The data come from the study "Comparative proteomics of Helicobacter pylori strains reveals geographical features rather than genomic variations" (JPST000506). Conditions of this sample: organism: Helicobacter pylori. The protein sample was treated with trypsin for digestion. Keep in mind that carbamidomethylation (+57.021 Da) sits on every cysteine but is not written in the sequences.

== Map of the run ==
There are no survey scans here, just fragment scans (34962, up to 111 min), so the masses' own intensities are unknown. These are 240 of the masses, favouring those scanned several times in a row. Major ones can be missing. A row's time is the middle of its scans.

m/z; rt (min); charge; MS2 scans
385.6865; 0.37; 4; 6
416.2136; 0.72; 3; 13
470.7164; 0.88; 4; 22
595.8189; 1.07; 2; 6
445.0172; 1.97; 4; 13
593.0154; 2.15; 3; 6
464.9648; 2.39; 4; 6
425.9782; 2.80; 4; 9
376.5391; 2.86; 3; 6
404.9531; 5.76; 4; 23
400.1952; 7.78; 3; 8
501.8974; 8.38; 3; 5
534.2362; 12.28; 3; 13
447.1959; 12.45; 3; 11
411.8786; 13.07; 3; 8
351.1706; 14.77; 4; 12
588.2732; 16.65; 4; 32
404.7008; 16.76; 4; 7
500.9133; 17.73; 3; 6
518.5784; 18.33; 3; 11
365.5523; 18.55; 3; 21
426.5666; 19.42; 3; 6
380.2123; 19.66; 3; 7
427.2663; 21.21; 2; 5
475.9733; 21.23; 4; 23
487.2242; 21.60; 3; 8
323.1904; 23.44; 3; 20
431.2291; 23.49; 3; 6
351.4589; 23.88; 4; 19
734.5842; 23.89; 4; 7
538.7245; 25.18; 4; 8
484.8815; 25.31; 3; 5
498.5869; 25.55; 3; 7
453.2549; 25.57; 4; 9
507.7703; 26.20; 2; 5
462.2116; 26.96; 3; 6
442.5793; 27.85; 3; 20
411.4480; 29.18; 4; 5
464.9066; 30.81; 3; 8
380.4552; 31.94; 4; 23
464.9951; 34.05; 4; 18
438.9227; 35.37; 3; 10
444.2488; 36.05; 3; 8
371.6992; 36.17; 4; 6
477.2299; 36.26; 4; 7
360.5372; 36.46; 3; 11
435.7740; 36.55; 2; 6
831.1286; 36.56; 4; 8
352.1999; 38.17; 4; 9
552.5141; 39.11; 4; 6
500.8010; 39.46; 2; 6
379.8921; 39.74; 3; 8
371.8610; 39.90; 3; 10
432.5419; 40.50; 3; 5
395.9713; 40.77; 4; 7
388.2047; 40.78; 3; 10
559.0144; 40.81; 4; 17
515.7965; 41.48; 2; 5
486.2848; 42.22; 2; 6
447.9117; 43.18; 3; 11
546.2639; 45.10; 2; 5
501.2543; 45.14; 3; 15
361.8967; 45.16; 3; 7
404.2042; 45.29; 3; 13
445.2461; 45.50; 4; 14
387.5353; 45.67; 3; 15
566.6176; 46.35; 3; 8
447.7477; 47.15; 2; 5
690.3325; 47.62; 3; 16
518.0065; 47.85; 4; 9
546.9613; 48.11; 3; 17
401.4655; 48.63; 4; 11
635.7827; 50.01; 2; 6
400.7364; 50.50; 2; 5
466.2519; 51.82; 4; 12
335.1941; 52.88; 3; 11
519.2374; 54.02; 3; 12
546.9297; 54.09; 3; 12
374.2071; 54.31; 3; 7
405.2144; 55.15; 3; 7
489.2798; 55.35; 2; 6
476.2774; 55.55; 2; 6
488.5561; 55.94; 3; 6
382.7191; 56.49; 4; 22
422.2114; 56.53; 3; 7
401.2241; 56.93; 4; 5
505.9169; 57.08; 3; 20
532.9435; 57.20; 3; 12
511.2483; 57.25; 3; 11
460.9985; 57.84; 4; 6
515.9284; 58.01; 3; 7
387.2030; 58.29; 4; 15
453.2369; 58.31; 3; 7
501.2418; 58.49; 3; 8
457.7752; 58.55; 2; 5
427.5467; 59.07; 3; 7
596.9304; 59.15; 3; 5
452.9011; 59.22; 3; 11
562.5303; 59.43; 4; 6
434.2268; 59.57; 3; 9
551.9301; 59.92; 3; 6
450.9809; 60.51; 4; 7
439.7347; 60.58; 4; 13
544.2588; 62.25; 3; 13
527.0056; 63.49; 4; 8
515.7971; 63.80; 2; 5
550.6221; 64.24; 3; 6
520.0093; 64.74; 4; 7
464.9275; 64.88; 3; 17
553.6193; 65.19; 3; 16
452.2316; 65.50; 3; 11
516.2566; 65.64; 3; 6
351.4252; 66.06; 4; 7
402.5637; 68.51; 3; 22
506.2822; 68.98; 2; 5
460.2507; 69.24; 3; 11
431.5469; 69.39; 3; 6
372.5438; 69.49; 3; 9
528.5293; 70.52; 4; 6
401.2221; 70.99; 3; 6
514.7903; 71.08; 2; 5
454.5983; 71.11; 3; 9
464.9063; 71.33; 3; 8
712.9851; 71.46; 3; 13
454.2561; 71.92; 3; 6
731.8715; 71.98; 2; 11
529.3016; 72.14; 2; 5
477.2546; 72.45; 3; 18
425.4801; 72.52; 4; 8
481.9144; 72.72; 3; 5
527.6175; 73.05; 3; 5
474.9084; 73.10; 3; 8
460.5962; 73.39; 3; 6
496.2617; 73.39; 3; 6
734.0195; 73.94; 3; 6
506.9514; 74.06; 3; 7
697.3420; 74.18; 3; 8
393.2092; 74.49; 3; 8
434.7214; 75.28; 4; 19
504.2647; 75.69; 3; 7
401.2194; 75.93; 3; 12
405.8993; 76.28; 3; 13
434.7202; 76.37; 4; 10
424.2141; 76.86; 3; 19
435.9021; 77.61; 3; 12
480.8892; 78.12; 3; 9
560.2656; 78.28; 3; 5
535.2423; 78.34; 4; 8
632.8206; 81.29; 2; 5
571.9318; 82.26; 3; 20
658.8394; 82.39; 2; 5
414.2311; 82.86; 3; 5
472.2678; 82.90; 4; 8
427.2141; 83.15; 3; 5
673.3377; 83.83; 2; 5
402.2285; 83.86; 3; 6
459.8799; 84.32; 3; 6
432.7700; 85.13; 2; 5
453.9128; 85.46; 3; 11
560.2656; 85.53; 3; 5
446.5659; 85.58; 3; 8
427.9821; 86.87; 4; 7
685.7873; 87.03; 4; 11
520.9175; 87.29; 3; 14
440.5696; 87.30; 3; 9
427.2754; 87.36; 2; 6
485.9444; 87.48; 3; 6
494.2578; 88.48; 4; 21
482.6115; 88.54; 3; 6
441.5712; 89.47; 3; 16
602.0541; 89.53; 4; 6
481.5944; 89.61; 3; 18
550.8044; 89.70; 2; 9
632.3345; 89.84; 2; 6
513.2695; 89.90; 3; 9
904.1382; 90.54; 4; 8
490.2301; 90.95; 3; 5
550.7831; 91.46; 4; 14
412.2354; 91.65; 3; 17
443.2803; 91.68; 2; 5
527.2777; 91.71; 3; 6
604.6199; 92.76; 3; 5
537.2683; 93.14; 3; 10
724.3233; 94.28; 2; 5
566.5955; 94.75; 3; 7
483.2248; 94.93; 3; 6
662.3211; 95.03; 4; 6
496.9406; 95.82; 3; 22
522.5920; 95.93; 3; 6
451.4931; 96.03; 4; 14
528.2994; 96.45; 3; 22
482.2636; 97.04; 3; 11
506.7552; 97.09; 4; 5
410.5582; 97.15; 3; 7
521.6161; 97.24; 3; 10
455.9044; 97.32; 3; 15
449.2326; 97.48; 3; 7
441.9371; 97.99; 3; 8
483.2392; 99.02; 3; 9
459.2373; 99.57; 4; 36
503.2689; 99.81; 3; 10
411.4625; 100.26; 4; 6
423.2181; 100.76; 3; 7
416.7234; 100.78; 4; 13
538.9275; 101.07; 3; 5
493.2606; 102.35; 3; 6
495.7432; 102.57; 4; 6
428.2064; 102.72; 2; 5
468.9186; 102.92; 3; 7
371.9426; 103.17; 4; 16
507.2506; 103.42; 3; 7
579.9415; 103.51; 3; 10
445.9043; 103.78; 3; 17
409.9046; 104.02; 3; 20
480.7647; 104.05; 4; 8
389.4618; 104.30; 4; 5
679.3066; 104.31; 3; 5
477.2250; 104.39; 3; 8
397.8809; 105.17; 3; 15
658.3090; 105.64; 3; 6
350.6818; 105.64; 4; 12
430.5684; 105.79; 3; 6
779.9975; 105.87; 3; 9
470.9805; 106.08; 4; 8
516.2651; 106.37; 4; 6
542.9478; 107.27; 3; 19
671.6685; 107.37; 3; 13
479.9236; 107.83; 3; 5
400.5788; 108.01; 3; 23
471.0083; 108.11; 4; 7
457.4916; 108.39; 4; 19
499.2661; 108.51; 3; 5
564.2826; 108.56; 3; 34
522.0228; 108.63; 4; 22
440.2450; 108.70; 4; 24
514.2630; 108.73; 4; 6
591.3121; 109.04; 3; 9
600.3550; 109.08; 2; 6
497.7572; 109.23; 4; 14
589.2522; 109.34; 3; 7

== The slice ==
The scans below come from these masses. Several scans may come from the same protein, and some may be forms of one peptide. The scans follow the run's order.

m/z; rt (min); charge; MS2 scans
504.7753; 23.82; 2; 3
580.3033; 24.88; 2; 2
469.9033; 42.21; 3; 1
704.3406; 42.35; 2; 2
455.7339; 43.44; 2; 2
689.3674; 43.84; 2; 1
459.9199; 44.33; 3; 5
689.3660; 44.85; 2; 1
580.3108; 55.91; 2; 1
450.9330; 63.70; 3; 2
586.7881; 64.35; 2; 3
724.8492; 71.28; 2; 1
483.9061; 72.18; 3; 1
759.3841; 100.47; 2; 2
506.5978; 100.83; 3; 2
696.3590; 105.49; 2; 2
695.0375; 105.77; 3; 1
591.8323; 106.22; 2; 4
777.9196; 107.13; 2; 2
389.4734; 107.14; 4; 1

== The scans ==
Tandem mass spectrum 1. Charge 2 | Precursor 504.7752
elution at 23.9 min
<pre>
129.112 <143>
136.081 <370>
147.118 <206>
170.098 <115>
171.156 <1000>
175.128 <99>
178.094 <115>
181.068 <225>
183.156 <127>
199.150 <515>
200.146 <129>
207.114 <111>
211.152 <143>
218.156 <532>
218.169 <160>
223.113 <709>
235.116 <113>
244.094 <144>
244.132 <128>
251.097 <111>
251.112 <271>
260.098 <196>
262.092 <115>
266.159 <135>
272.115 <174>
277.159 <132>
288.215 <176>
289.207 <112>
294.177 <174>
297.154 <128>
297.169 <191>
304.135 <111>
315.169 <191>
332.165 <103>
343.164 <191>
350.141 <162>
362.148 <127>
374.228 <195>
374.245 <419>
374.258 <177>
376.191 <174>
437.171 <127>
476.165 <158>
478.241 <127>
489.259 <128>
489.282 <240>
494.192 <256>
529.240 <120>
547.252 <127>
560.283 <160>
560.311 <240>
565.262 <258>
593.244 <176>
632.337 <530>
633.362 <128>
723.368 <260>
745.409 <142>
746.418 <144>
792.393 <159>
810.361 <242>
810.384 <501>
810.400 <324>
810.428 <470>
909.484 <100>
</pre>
Fragment ions: y(4) 374.245, y(5) 489.259, y(6) 560.311, y(7) 723.368, y(8) 810.400, y(9) 909.484, b(2) 199.150, y(8)-H2O 792.393
Best match: VVSYADGVAK (90%)
From: ATP synthase subunit alpha (atpA, P55987)

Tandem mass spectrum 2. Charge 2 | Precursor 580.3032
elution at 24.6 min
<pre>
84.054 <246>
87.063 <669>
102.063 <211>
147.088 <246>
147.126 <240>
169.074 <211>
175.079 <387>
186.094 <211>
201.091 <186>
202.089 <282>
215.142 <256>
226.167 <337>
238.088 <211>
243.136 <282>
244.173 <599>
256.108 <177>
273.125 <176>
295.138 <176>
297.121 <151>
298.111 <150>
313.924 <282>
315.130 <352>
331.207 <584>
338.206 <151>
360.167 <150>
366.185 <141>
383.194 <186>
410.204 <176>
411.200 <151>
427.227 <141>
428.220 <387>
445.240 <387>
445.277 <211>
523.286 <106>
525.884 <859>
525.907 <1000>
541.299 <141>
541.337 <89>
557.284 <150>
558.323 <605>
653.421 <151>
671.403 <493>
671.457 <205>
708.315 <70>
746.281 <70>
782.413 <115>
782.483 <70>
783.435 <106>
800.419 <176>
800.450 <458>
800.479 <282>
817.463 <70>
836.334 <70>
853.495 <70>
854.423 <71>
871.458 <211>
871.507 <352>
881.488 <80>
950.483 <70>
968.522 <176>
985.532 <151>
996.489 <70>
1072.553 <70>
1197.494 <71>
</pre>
Fragment ions: y(4) 445.240, y(5) 558.323, y(6) 671.403, y(7) 800.450, y(9) 985.532, y(10) 1072.553, y(4)-H2O 427.227, y(5)-NH3 541.299, internal-NAE-H2O 297.121, internal-NAE 315.130
Best match: SSNAEILNSPK (99%)
From: a variant or close relative of Ribonuclease J (rnj, P56185)

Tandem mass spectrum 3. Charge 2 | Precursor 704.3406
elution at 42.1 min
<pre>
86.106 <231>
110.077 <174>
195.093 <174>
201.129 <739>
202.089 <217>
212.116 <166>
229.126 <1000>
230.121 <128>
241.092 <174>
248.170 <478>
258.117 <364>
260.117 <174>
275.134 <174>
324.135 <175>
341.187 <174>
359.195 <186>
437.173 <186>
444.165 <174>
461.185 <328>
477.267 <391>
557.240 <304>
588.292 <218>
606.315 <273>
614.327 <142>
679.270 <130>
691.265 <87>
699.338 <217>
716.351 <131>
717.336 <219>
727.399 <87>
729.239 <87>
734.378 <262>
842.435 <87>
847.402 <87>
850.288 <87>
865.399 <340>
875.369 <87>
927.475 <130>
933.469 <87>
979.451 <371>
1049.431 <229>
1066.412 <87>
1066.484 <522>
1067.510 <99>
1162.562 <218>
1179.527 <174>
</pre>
Fragment ions: y(4) 477.267, y(5) 606.315, y(6) 734.378, y(7) 865.399, y(8) 979.451, y(9) 1066.484, y(3)-NH3 359.195, y(5)-H2O 588.292, y(6)-H2O 716.351, y(6)-NH3 717.336, y(7)-H2O 847.402, y(10)-NH3 1162.562, internal-SNMQ 461.185
Best match: VELSNMQETQTK (99%)
From: Phosphoenolpyruvate synthase (ppsA, P56070)

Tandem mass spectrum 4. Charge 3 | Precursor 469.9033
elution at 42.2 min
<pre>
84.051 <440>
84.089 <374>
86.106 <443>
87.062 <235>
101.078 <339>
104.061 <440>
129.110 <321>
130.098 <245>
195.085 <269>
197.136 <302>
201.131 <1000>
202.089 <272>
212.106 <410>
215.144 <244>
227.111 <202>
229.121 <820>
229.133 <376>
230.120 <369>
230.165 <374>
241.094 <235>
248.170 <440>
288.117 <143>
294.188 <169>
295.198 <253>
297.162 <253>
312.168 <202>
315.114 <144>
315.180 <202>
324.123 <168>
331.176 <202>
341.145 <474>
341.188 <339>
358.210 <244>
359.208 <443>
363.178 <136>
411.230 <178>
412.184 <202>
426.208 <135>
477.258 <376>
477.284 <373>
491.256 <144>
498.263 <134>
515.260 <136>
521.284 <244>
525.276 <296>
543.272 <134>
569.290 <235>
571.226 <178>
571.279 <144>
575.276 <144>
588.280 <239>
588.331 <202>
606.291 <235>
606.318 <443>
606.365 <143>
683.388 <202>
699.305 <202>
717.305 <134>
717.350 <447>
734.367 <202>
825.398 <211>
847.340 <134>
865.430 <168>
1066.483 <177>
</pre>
The same neutral mass as scan 3, in a different charge state and at about the same time. Shared peaks include scan 3's y(4), y(5), y(6) and y(9).
Fragment ions: y(4) 477.258, y(5) 606.318, y(6) 734.367, y(9) 1066.483, b(2) 229.121, b(5) 543.272, y(3)-H2O 358.210, y(6)-NH3 717.350, b(4)-H2O 411.230, b(5)-H2O 525.276
Best match: VELSNMQETQTK (99%)
From: Phosphoenolpyruvate synthase (ppsA, P56070)

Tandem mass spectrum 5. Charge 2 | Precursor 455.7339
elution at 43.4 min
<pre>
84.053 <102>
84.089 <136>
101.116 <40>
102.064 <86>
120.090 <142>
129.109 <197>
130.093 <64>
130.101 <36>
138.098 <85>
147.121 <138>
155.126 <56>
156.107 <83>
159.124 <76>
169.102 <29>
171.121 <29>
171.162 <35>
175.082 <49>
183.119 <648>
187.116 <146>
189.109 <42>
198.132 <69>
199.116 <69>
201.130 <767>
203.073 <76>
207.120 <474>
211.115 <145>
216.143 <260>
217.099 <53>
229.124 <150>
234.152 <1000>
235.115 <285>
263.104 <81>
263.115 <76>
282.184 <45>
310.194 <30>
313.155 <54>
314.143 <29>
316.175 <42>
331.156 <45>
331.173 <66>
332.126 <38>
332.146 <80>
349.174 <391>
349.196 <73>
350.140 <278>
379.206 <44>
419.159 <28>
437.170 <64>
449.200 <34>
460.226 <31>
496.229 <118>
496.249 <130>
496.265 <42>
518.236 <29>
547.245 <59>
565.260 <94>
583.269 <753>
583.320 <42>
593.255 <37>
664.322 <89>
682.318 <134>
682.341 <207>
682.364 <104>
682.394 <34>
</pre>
Fragment ions: y(3) 349.174, y(4) 496.249, y(5) 583.269, y(6) 682.341, y(3)-H2O 331.156, y(3)-NH3 332.146, y(5)-H2O 565.260, y(6)-H2O 664.322
Best match: EVVSFDSK (98%)
From: Peptide deformylase (def, Q9ZL51)

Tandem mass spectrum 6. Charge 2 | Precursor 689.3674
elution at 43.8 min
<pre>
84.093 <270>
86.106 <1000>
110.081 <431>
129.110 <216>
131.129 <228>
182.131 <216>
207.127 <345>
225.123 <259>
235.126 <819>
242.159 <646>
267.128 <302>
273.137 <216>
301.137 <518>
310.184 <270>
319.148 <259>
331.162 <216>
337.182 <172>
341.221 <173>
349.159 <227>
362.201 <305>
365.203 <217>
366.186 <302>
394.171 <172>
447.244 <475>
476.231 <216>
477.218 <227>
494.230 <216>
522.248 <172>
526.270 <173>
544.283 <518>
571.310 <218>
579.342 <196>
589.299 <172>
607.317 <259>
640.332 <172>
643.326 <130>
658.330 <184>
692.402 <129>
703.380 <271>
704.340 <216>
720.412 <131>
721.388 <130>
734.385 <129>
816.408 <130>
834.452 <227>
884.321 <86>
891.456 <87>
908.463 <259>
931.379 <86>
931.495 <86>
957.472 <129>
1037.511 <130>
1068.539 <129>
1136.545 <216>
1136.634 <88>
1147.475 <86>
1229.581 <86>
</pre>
Fragment ions: y(4) 544.283, y(5) 658.330, y(7) 908.463, y(8) 1037.511, b(3) 341.221, b(5) 607.317, b(6) 720.412, b(7) 834.452, b(8) 931.495, b(9) 1068.539, y(7)-NH3 891.456, b(2)-NH3 225.123, b(5)-H2O 589.299, b(6)-NH3 703.380, b(9)-NH3^2+ 526.270, a(6) 692.402, internal-NPH 349.159, internal-QVEH 494.230
Best match: IQVEHLNPHYK (99%)
From: Ribonuclease J (rnj, P56185)

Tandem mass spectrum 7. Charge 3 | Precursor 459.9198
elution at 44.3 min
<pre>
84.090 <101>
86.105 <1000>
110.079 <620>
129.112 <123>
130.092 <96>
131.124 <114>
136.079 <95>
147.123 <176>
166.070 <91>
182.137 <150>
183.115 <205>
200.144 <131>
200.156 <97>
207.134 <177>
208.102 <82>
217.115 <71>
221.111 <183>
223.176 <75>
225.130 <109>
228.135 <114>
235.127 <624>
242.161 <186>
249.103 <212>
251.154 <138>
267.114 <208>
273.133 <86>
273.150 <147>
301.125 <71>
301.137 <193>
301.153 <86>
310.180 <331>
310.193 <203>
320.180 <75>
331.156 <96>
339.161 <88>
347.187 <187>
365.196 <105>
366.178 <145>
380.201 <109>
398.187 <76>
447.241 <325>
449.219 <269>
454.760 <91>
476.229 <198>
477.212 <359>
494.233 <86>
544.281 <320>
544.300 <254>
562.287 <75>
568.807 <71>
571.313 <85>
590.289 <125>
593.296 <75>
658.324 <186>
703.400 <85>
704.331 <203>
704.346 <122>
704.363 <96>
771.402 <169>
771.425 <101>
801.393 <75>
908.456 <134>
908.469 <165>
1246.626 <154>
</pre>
The same neutral mass as scan 6, at another charge and at about the same time. Recurring here: scan 6's y(4), y(5) and y(7).
Fragment ions: y(2) 310.180, y(3) 447.241, y(4) 544.281, y(5) 658.324, y(6) 771.425, y(7) 908.469, y(9)^2+ 568.807, y(10)-H2O 1246.626, b(2)-NH3 225.130, b(5)-NH3 590.289, immonium Y 136.079
Best match: IQVEHLNPHYK (99%)
From: Ribonuclease J (rnj, P56185)

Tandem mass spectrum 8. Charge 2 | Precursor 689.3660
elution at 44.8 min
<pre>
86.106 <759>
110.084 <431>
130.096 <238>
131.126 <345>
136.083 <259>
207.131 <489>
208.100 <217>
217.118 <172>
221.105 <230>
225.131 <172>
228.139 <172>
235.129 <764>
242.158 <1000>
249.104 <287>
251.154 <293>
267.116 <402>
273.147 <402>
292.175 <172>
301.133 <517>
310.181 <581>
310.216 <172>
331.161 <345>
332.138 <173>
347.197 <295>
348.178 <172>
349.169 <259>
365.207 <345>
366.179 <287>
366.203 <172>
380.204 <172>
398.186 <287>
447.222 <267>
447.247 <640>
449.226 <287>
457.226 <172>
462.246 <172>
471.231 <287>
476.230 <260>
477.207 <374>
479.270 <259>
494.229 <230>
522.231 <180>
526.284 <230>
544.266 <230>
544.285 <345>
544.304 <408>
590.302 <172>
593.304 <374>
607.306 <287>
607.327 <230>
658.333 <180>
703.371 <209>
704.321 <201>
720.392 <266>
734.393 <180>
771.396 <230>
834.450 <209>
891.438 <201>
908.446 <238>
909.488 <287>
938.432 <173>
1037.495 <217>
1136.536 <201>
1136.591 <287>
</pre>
Same precursor as scan 6. Shared peaks include that scan's b(5), b(7), y(4) and y(5).
Fragment ions: y(2) 310.181, y(4) 544.285, y(5) 658.333, y(9) 1136.591, b(5) 607.327, b(6) 720.392, b(7) 834.450, y(7)-NH3 891.438, b(5)-NH3 590.302, b(6)-NH3 703.371, b(10)-H2O^2+ 607.306
Best match: IQVEHLNPHYK (95%)
From: Ribonuclease J (rnj, P56185)

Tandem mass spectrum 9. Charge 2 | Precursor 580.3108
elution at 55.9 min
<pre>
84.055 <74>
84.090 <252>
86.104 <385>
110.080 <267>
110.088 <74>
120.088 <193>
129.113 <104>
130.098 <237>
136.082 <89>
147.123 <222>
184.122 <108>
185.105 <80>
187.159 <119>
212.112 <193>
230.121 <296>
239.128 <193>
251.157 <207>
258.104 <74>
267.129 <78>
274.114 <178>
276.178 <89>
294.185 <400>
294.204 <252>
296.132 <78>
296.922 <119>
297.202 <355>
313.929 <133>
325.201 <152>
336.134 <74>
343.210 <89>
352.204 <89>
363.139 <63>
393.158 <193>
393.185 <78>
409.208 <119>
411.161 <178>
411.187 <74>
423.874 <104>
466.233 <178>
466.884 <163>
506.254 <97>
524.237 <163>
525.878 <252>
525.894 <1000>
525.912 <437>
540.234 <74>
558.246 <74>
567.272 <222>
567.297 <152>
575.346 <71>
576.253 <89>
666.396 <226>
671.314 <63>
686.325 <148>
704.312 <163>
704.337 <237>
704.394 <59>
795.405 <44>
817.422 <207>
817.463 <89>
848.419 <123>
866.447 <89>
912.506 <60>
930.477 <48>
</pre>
Fragment ions: y(2) 294.185, y(3) 409.208, y(4) 466.233, y(5) 567.272, y(6) 704.337, y(7) 817.422, b(9) 866.447, y(6)-H2O 686.325, y(8)-H2O 912.506, b(9)-H2O 848.419
Best match: AGTIIHTGDFK (99%)
From: Ribonuclease J (rnj, P56185)

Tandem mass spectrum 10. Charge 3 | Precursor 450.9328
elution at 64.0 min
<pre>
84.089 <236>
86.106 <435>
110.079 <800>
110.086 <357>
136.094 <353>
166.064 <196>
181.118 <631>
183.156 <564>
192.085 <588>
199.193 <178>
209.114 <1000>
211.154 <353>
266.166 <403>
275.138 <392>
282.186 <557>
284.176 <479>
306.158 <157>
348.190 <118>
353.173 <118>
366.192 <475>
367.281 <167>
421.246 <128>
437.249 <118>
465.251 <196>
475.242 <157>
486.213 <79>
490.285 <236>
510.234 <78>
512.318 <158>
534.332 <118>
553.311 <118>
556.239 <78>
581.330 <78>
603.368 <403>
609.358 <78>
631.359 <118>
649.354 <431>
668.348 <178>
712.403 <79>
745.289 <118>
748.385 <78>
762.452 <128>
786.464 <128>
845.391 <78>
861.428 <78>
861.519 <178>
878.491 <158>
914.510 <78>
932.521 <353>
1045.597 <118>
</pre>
Fragment ions: y(2) 284.176, y(5) 649.354, y(7) 861.519, y(8) 932.521, b(3) 306.158, b(5) 490.285, b(6) 603.368, y(2)-H2O 266.166, y(6)-NH3^2+ 366.192, y(8)-H2O 914.510, y(11)-H2O^2+ 631.359, internal-PLA 282.186, internal-VDLH 465.251
Best match: AHPLALVDLHHK (99%)
From: Phosphoenolpyruvate synthase (ppsA, P56070)

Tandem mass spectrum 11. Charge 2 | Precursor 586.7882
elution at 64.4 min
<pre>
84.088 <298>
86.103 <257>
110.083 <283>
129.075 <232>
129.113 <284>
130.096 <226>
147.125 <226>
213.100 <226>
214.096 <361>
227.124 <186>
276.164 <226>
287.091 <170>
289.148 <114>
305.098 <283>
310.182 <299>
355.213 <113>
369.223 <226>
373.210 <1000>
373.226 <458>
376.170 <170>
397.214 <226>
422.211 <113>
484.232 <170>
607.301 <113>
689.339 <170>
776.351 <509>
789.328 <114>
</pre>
Fragment ions: y(3) 373.210, y(6) 689.339, y(7) 776.351, b(4) 397.214, b(5) 484.232
Best match: (pyro)-QTAISCGVPEK (90%)
From: Ribonuclease J (rnj, P56185)

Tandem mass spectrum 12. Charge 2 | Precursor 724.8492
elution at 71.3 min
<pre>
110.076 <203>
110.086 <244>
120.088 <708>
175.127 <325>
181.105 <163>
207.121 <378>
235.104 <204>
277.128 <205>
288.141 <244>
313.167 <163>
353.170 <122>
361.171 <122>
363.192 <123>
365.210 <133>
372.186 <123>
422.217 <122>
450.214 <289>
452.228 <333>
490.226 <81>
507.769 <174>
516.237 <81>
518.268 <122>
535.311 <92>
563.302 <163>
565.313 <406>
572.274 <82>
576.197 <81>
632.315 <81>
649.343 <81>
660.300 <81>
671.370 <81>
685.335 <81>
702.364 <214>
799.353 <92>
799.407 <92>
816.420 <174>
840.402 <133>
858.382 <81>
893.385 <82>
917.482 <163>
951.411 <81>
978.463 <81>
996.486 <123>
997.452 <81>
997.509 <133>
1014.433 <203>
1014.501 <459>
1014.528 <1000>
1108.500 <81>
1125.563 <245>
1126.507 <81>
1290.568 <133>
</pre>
Fragment ions: y(3) 452.228, y(4) 565.313, y(5) 702.364, y(6) 816.420, y(8) 1014.501, y(8)^2+ 507.769, y(9)^2+ 572.274, y(5)-NH3 685.335, y(8)-H2O 996.486, y(8)-NH3 997.509, y(9)-H2O 1125.563, y(9)-NH3 1126.507, b(3)-H2O 288.141, b(9)-H2O^2+ 490.226, internal-PTNH 450.214
Best match: ASFEPTNHINYR (99%)
From: carbonic anhydrase (BB451_03625, A0AB73RCJ5)

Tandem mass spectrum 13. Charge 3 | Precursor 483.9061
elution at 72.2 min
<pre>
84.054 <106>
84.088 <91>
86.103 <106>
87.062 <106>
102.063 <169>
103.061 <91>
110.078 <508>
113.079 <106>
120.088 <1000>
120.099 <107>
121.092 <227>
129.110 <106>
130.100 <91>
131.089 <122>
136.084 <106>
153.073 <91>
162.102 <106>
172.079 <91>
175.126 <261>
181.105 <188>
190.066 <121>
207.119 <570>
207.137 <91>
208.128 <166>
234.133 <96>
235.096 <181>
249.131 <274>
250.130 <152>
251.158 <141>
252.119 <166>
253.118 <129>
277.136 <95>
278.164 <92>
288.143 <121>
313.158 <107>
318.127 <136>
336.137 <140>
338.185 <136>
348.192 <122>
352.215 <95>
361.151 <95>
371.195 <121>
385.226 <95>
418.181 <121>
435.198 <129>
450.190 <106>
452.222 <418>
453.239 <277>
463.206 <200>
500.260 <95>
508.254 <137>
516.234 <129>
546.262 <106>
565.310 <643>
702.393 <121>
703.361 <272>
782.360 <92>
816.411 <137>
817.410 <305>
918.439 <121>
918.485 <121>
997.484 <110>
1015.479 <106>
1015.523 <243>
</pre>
Fragment ions: y(2) 338.185, y(3) 452.222, y(4) 565.310, y(6) 817.410, y(7) 918.439, y(8) 1015.479, y(8)^2+ 508.254, y(3)-NH3 435.198, y(8)-H2O 997.484
Best match: ASFEPTN(deam)HINYR (45%) / another sequence or form (55%)
From: carbonic anhydrase (BB451_03625, A0AB73RCJ5), if the peptide is right

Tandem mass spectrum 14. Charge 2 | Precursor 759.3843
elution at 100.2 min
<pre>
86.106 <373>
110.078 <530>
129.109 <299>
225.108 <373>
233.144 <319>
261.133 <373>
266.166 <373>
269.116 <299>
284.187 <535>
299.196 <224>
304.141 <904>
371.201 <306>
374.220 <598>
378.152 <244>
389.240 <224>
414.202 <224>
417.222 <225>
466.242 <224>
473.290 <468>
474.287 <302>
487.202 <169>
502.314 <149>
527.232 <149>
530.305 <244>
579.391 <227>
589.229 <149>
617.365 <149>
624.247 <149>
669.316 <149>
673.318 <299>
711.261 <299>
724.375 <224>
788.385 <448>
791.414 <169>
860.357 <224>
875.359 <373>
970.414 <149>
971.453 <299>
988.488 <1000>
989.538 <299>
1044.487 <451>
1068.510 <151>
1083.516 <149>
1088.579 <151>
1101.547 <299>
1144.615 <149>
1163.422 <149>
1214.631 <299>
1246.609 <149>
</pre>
Fragment ions: y(3) 371.201, y(6) 673.318, y(9) 988.488, y(10) 1101.547, y(11) 1214.631, b(4) 417.222, b(5) 530.305, y(9)-NH3 971.453, y(10)-H2O 1083.516
Best match: GVM(ox)LLLSDSTNSHK (90%)
From: Ribonuclease J (rnj, P56185)

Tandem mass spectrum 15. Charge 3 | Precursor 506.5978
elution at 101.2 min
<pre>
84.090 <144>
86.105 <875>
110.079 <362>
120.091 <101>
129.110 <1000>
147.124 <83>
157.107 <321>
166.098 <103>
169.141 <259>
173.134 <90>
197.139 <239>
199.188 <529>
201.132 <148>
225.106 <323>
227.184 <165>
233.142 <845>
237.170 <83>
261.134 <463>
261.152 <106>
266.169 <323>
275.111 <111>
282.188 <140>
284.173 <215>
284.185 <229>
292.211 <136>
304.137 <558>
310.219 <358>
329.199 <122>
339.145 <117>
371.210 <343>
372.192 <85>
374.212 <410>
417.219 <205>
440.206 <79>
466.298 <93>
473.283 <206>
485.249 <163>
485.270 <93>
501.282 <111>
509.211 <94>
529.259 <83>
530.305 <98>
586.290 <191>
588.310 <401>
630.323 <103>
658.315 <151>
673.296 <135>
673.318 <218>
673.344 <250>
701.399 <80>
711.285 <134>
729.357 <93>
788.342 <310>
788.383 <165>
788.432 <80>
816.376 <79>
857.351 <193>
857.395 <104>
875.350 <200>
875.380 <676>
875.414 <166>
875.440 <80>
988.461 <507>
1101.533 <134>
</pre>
The same neutral mass as scan 14, at another charge. Recurring here: that scan's b(4), b(5), y(3), y(6) and y(10).
Fragment ions: y(2) 284.173, y(3) 371.210, y(4) 485.249, y(5) 586.290, y(6) 673.318, y(7) 788.342, y(8) 875.380, y(9) 988.461, y(10) 1101.533, b(3) 304.137, b(4) 417.219, b(5) 530.305, internal-M(ox)LL 374.212
Best match: GVM(ox)LLLSDSTNSHK (99%)
From: Ribonuclease J (rnj, P56185)

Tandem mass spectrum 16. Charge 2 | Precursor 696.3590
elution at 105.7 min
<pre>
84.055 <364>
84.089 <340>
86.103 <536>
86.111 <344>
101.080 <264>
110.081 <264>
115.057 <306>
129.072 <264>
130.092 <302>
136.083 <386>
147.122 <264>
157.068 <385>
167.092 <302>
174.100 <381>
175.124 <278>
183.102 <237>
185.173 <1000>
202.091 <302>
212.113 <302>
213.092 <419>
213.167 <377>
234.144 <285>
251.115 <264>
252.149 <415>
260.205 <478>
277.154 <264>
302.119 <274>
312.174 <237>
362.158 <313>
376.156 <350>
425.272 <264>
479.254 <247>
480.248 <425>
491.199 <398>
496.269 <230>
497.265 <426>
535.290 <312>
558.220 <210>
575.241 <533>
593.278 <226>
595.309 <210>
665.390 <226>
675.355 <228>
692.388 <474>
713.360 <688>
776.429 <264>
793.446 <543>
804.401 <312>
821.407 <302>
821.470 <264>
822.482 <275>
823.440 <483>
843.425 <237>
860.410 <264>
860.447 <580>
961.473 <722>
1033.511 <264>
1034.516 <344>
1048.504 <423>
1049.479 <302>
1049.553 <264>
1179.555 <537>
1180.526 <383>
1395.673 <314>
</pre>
Fragment ions: y(2) 312.174, y(6) 713.360, y(8) 961.473, y(9) 1048.504
Best match: VIMSTFSSNIHR (99%)
From: Ribonuclease J (rnj, P56185)

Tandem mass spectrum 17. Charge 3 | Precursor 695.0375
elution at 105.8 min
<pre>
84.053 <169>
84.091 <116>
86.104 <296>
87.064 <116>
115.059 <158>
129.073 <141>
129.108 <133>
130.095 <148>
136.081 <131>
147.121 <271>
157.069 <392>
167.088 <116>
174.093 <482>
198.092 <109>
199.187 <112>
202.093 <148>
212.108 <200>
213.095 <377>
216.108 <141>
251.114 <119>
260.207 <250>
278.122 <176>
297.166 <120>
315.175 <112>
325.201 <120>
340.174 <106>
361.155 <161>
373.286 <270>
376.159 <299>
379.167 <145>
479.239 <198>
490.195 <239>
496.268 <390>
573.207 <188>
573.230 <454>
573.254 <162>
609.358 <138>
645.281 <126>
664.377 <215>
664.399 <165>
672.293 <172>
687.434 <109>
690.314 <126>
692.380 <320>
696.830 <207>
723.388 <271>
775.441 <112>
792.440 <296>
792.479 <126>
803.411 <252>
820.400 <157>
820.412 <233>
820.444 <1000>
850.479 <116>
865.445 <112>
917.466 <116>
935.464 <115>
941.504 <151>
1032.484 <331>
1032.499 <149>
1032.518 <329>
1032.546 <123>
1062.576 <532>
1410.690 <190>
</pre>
Fragment ions: y(3) 373.286, y(6) 687.434, y(9) 1062.576, y(16)^2+ 941.504, b(12)-NH3^2+ 690.314
Best match: NSPNQRPVQPDYNTVIIK (60%) / another sequence or form (40%)
From: carbonic anhydrase (BB451_03625, A0AB73RCJ5), if the peptide is right

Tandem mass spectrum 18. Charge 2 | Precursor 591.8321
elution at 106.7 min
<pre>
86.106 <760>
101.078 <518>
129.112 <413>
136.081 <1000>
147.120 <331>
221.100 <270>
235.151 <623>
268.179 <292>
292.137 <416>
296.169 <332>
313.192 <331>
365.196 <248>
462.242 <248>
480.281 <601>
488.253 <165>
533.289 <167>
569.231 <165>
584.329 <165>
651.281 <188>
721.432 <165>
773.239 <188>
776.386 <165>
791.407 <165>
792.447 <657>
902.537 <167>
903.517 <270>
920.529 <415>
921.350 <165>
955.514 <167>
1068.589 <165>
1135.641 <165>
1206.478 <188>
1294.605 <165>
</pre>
Fragment ions: y(4) 480.281, y(6) 721.432, y(7) 792.447, y(8) 920.529, b(4) 462.242, y(5)-NH3^2+ 296.169, y(8)-NH3 903.517, a(2) 235.151
Best match: VYQAIQYGIK (90%)
From: Ribonuclease J (rnj, P56185)

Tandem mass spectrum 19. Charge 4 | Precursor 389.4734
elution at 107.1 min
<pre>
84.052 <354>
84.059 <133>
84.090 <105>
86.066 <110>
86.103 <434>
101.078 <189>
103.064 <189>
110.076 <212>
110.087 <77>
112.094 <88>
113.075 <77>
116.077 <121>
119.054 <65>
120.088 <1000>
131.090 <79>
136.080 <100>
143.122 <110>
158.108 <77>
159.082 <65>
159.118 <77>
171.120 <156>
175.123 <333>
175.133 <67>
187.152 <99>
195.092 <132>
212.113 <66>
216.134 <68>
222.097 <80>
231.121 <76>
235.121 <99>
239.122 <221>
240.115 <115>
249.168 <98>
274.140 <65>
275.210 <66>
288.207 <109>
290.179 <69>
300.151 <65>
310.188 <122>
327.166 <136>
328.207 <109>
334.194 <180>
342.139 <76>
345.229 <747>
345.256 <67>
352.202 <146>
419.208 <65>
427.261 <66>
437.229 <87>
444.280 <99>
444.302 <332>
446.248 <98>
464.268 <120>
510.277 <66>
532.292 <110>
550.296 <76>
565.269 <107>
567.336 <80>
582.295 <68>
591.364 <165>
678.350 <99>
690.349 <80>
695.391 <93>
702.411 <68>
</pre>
Fragment ions: y(1) 175.123, y(2) 288.207, y(3) 345.229, y(4) 444.302, y(5) 591.364, b(5) 510.277, y(3)-NH3 328.207, y(4)-NH3 427.261, y(6)-NH3 702.411, b(7)-H2O 690.349
Best match: GTLTHPTQQFVGLR (90%)
From: 2-oxoacid:ferredoxin oxidoreductase subunit alpha (HGK51_05280, A0ABD7CCW7)

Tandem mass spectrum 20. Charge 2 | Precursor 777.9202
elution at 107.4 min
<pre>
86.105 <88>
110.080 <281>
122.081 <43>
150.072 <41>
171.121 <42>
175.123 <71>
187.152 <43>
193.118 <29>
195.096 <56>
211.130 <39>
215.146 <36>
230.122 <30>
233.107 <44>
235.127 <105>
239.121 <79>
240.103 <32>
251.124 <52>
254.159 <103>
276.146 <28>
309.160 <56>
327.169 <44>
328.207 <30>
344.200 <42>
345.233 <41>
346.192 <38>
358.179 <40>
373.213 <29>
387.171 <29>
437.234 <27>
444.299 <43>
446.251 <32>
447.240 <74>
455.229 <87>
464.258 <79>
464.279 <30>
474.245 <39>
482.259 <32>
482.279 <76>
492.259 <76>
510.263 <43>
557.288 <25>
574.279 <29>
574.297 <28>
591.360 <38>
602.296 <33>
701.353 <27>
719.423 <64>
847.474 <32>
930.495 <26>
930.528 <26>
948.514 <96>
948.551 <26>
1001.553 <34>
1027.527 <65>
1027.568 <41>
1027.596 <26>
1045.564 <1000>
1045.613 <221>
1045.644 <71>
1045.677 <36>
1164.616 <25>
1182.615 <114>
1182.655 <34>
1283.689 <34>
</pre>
Fragment ions: y(4) 444.299, y(5) 591.360, y(6) 719.423, y(7) 847.474, y(8) 948.514, y(9) 1045.564, y(10) 1182.655, y(11) 1283.689, b(4) 373.213, b(5) 510.263, y(8)-H2O 930.528, y(9)-H2O 1027.568, y(10)-H2O 1164.616, b(5)-H2O 492.259, internal-PTQ 327.169, internal-PTQQF 602.296
Best match: GTLTHPTQQFVGLR (99%)
From: 2-oxoacid:ferredoxin oxidoreductase subunit alpha (HGK51_05280, A0ABD7CCW7)

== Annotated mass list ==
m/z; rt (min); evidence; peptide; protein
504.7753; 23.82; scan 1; VVSYADGVAK; atpA
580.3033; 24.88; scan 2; SSNAEILNSPK; a variant or close relative of rnj
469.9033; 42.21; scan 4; VELSNMQETQTK; ppsA
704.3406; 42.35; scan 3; VELSNMQETQTK; ppsA
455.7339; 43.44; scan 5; EVVSFDSK; def
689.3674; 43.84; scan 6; IQVEHLNPHYK; rnj
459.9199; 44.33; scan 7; IQVEHLNPHYK; rnj
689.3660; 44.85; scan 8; IQVEHLNPHYK; rnj
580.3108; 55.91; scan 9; AGTIIHTGDFK; rnj
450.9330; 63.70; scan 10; AHPLALVDLHHK; ppsA
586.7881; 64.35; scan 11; (pyro)-QTAISCGVPEK; rnj
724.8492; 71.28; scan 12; ASFEPTNHINYR; carbonic anhydrase (A0AB73RCJ5)
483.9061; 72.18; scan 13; ASFEPTN(deam)HINYR (only a guess); carbonic anhydrase (A0AB73RCJ5), if the peptide is right
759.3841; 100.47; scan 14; GVM(ox)LLLSDSTNSHK; rnj
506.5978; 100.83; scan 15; GVM(ox)LLLSDSTNSHK; rnj
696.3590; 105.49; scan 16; VIMSTFSSNIHR; rnj
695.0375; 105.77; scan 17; NSPNQRPVQPDYNTVIIK (uncertain); carbonic anhydrase (A0AB73RCJ5), if the peptide is right
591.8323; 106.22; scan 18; VYQAIQYGIK; rnj
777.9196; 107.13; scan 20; GTLTHPTQQFVGLR; 2-oxoacid:ferredoxin oxidoreductase subunit alpha (A0ABD7CCW7)
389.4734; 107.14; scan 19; GTLTHPTQQFVGLR; 2-oxoacid:ferredoxin oxidoreductase subunit alpha (A0ABD7CCW7)

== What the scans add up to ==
- Scans 2, 6, 7, 8, 9, 11, 14, 15, 16 and 18: 7 peptides of Ribonuclease J (rnj, P56185) or of its close relatives.
- Scans 3, 4 and 10: 2 peptides of Phosphoenolpyruvate synthase (ppsA, P56070). These scans cover residues 483-494 and 531-542 of its 812 residues.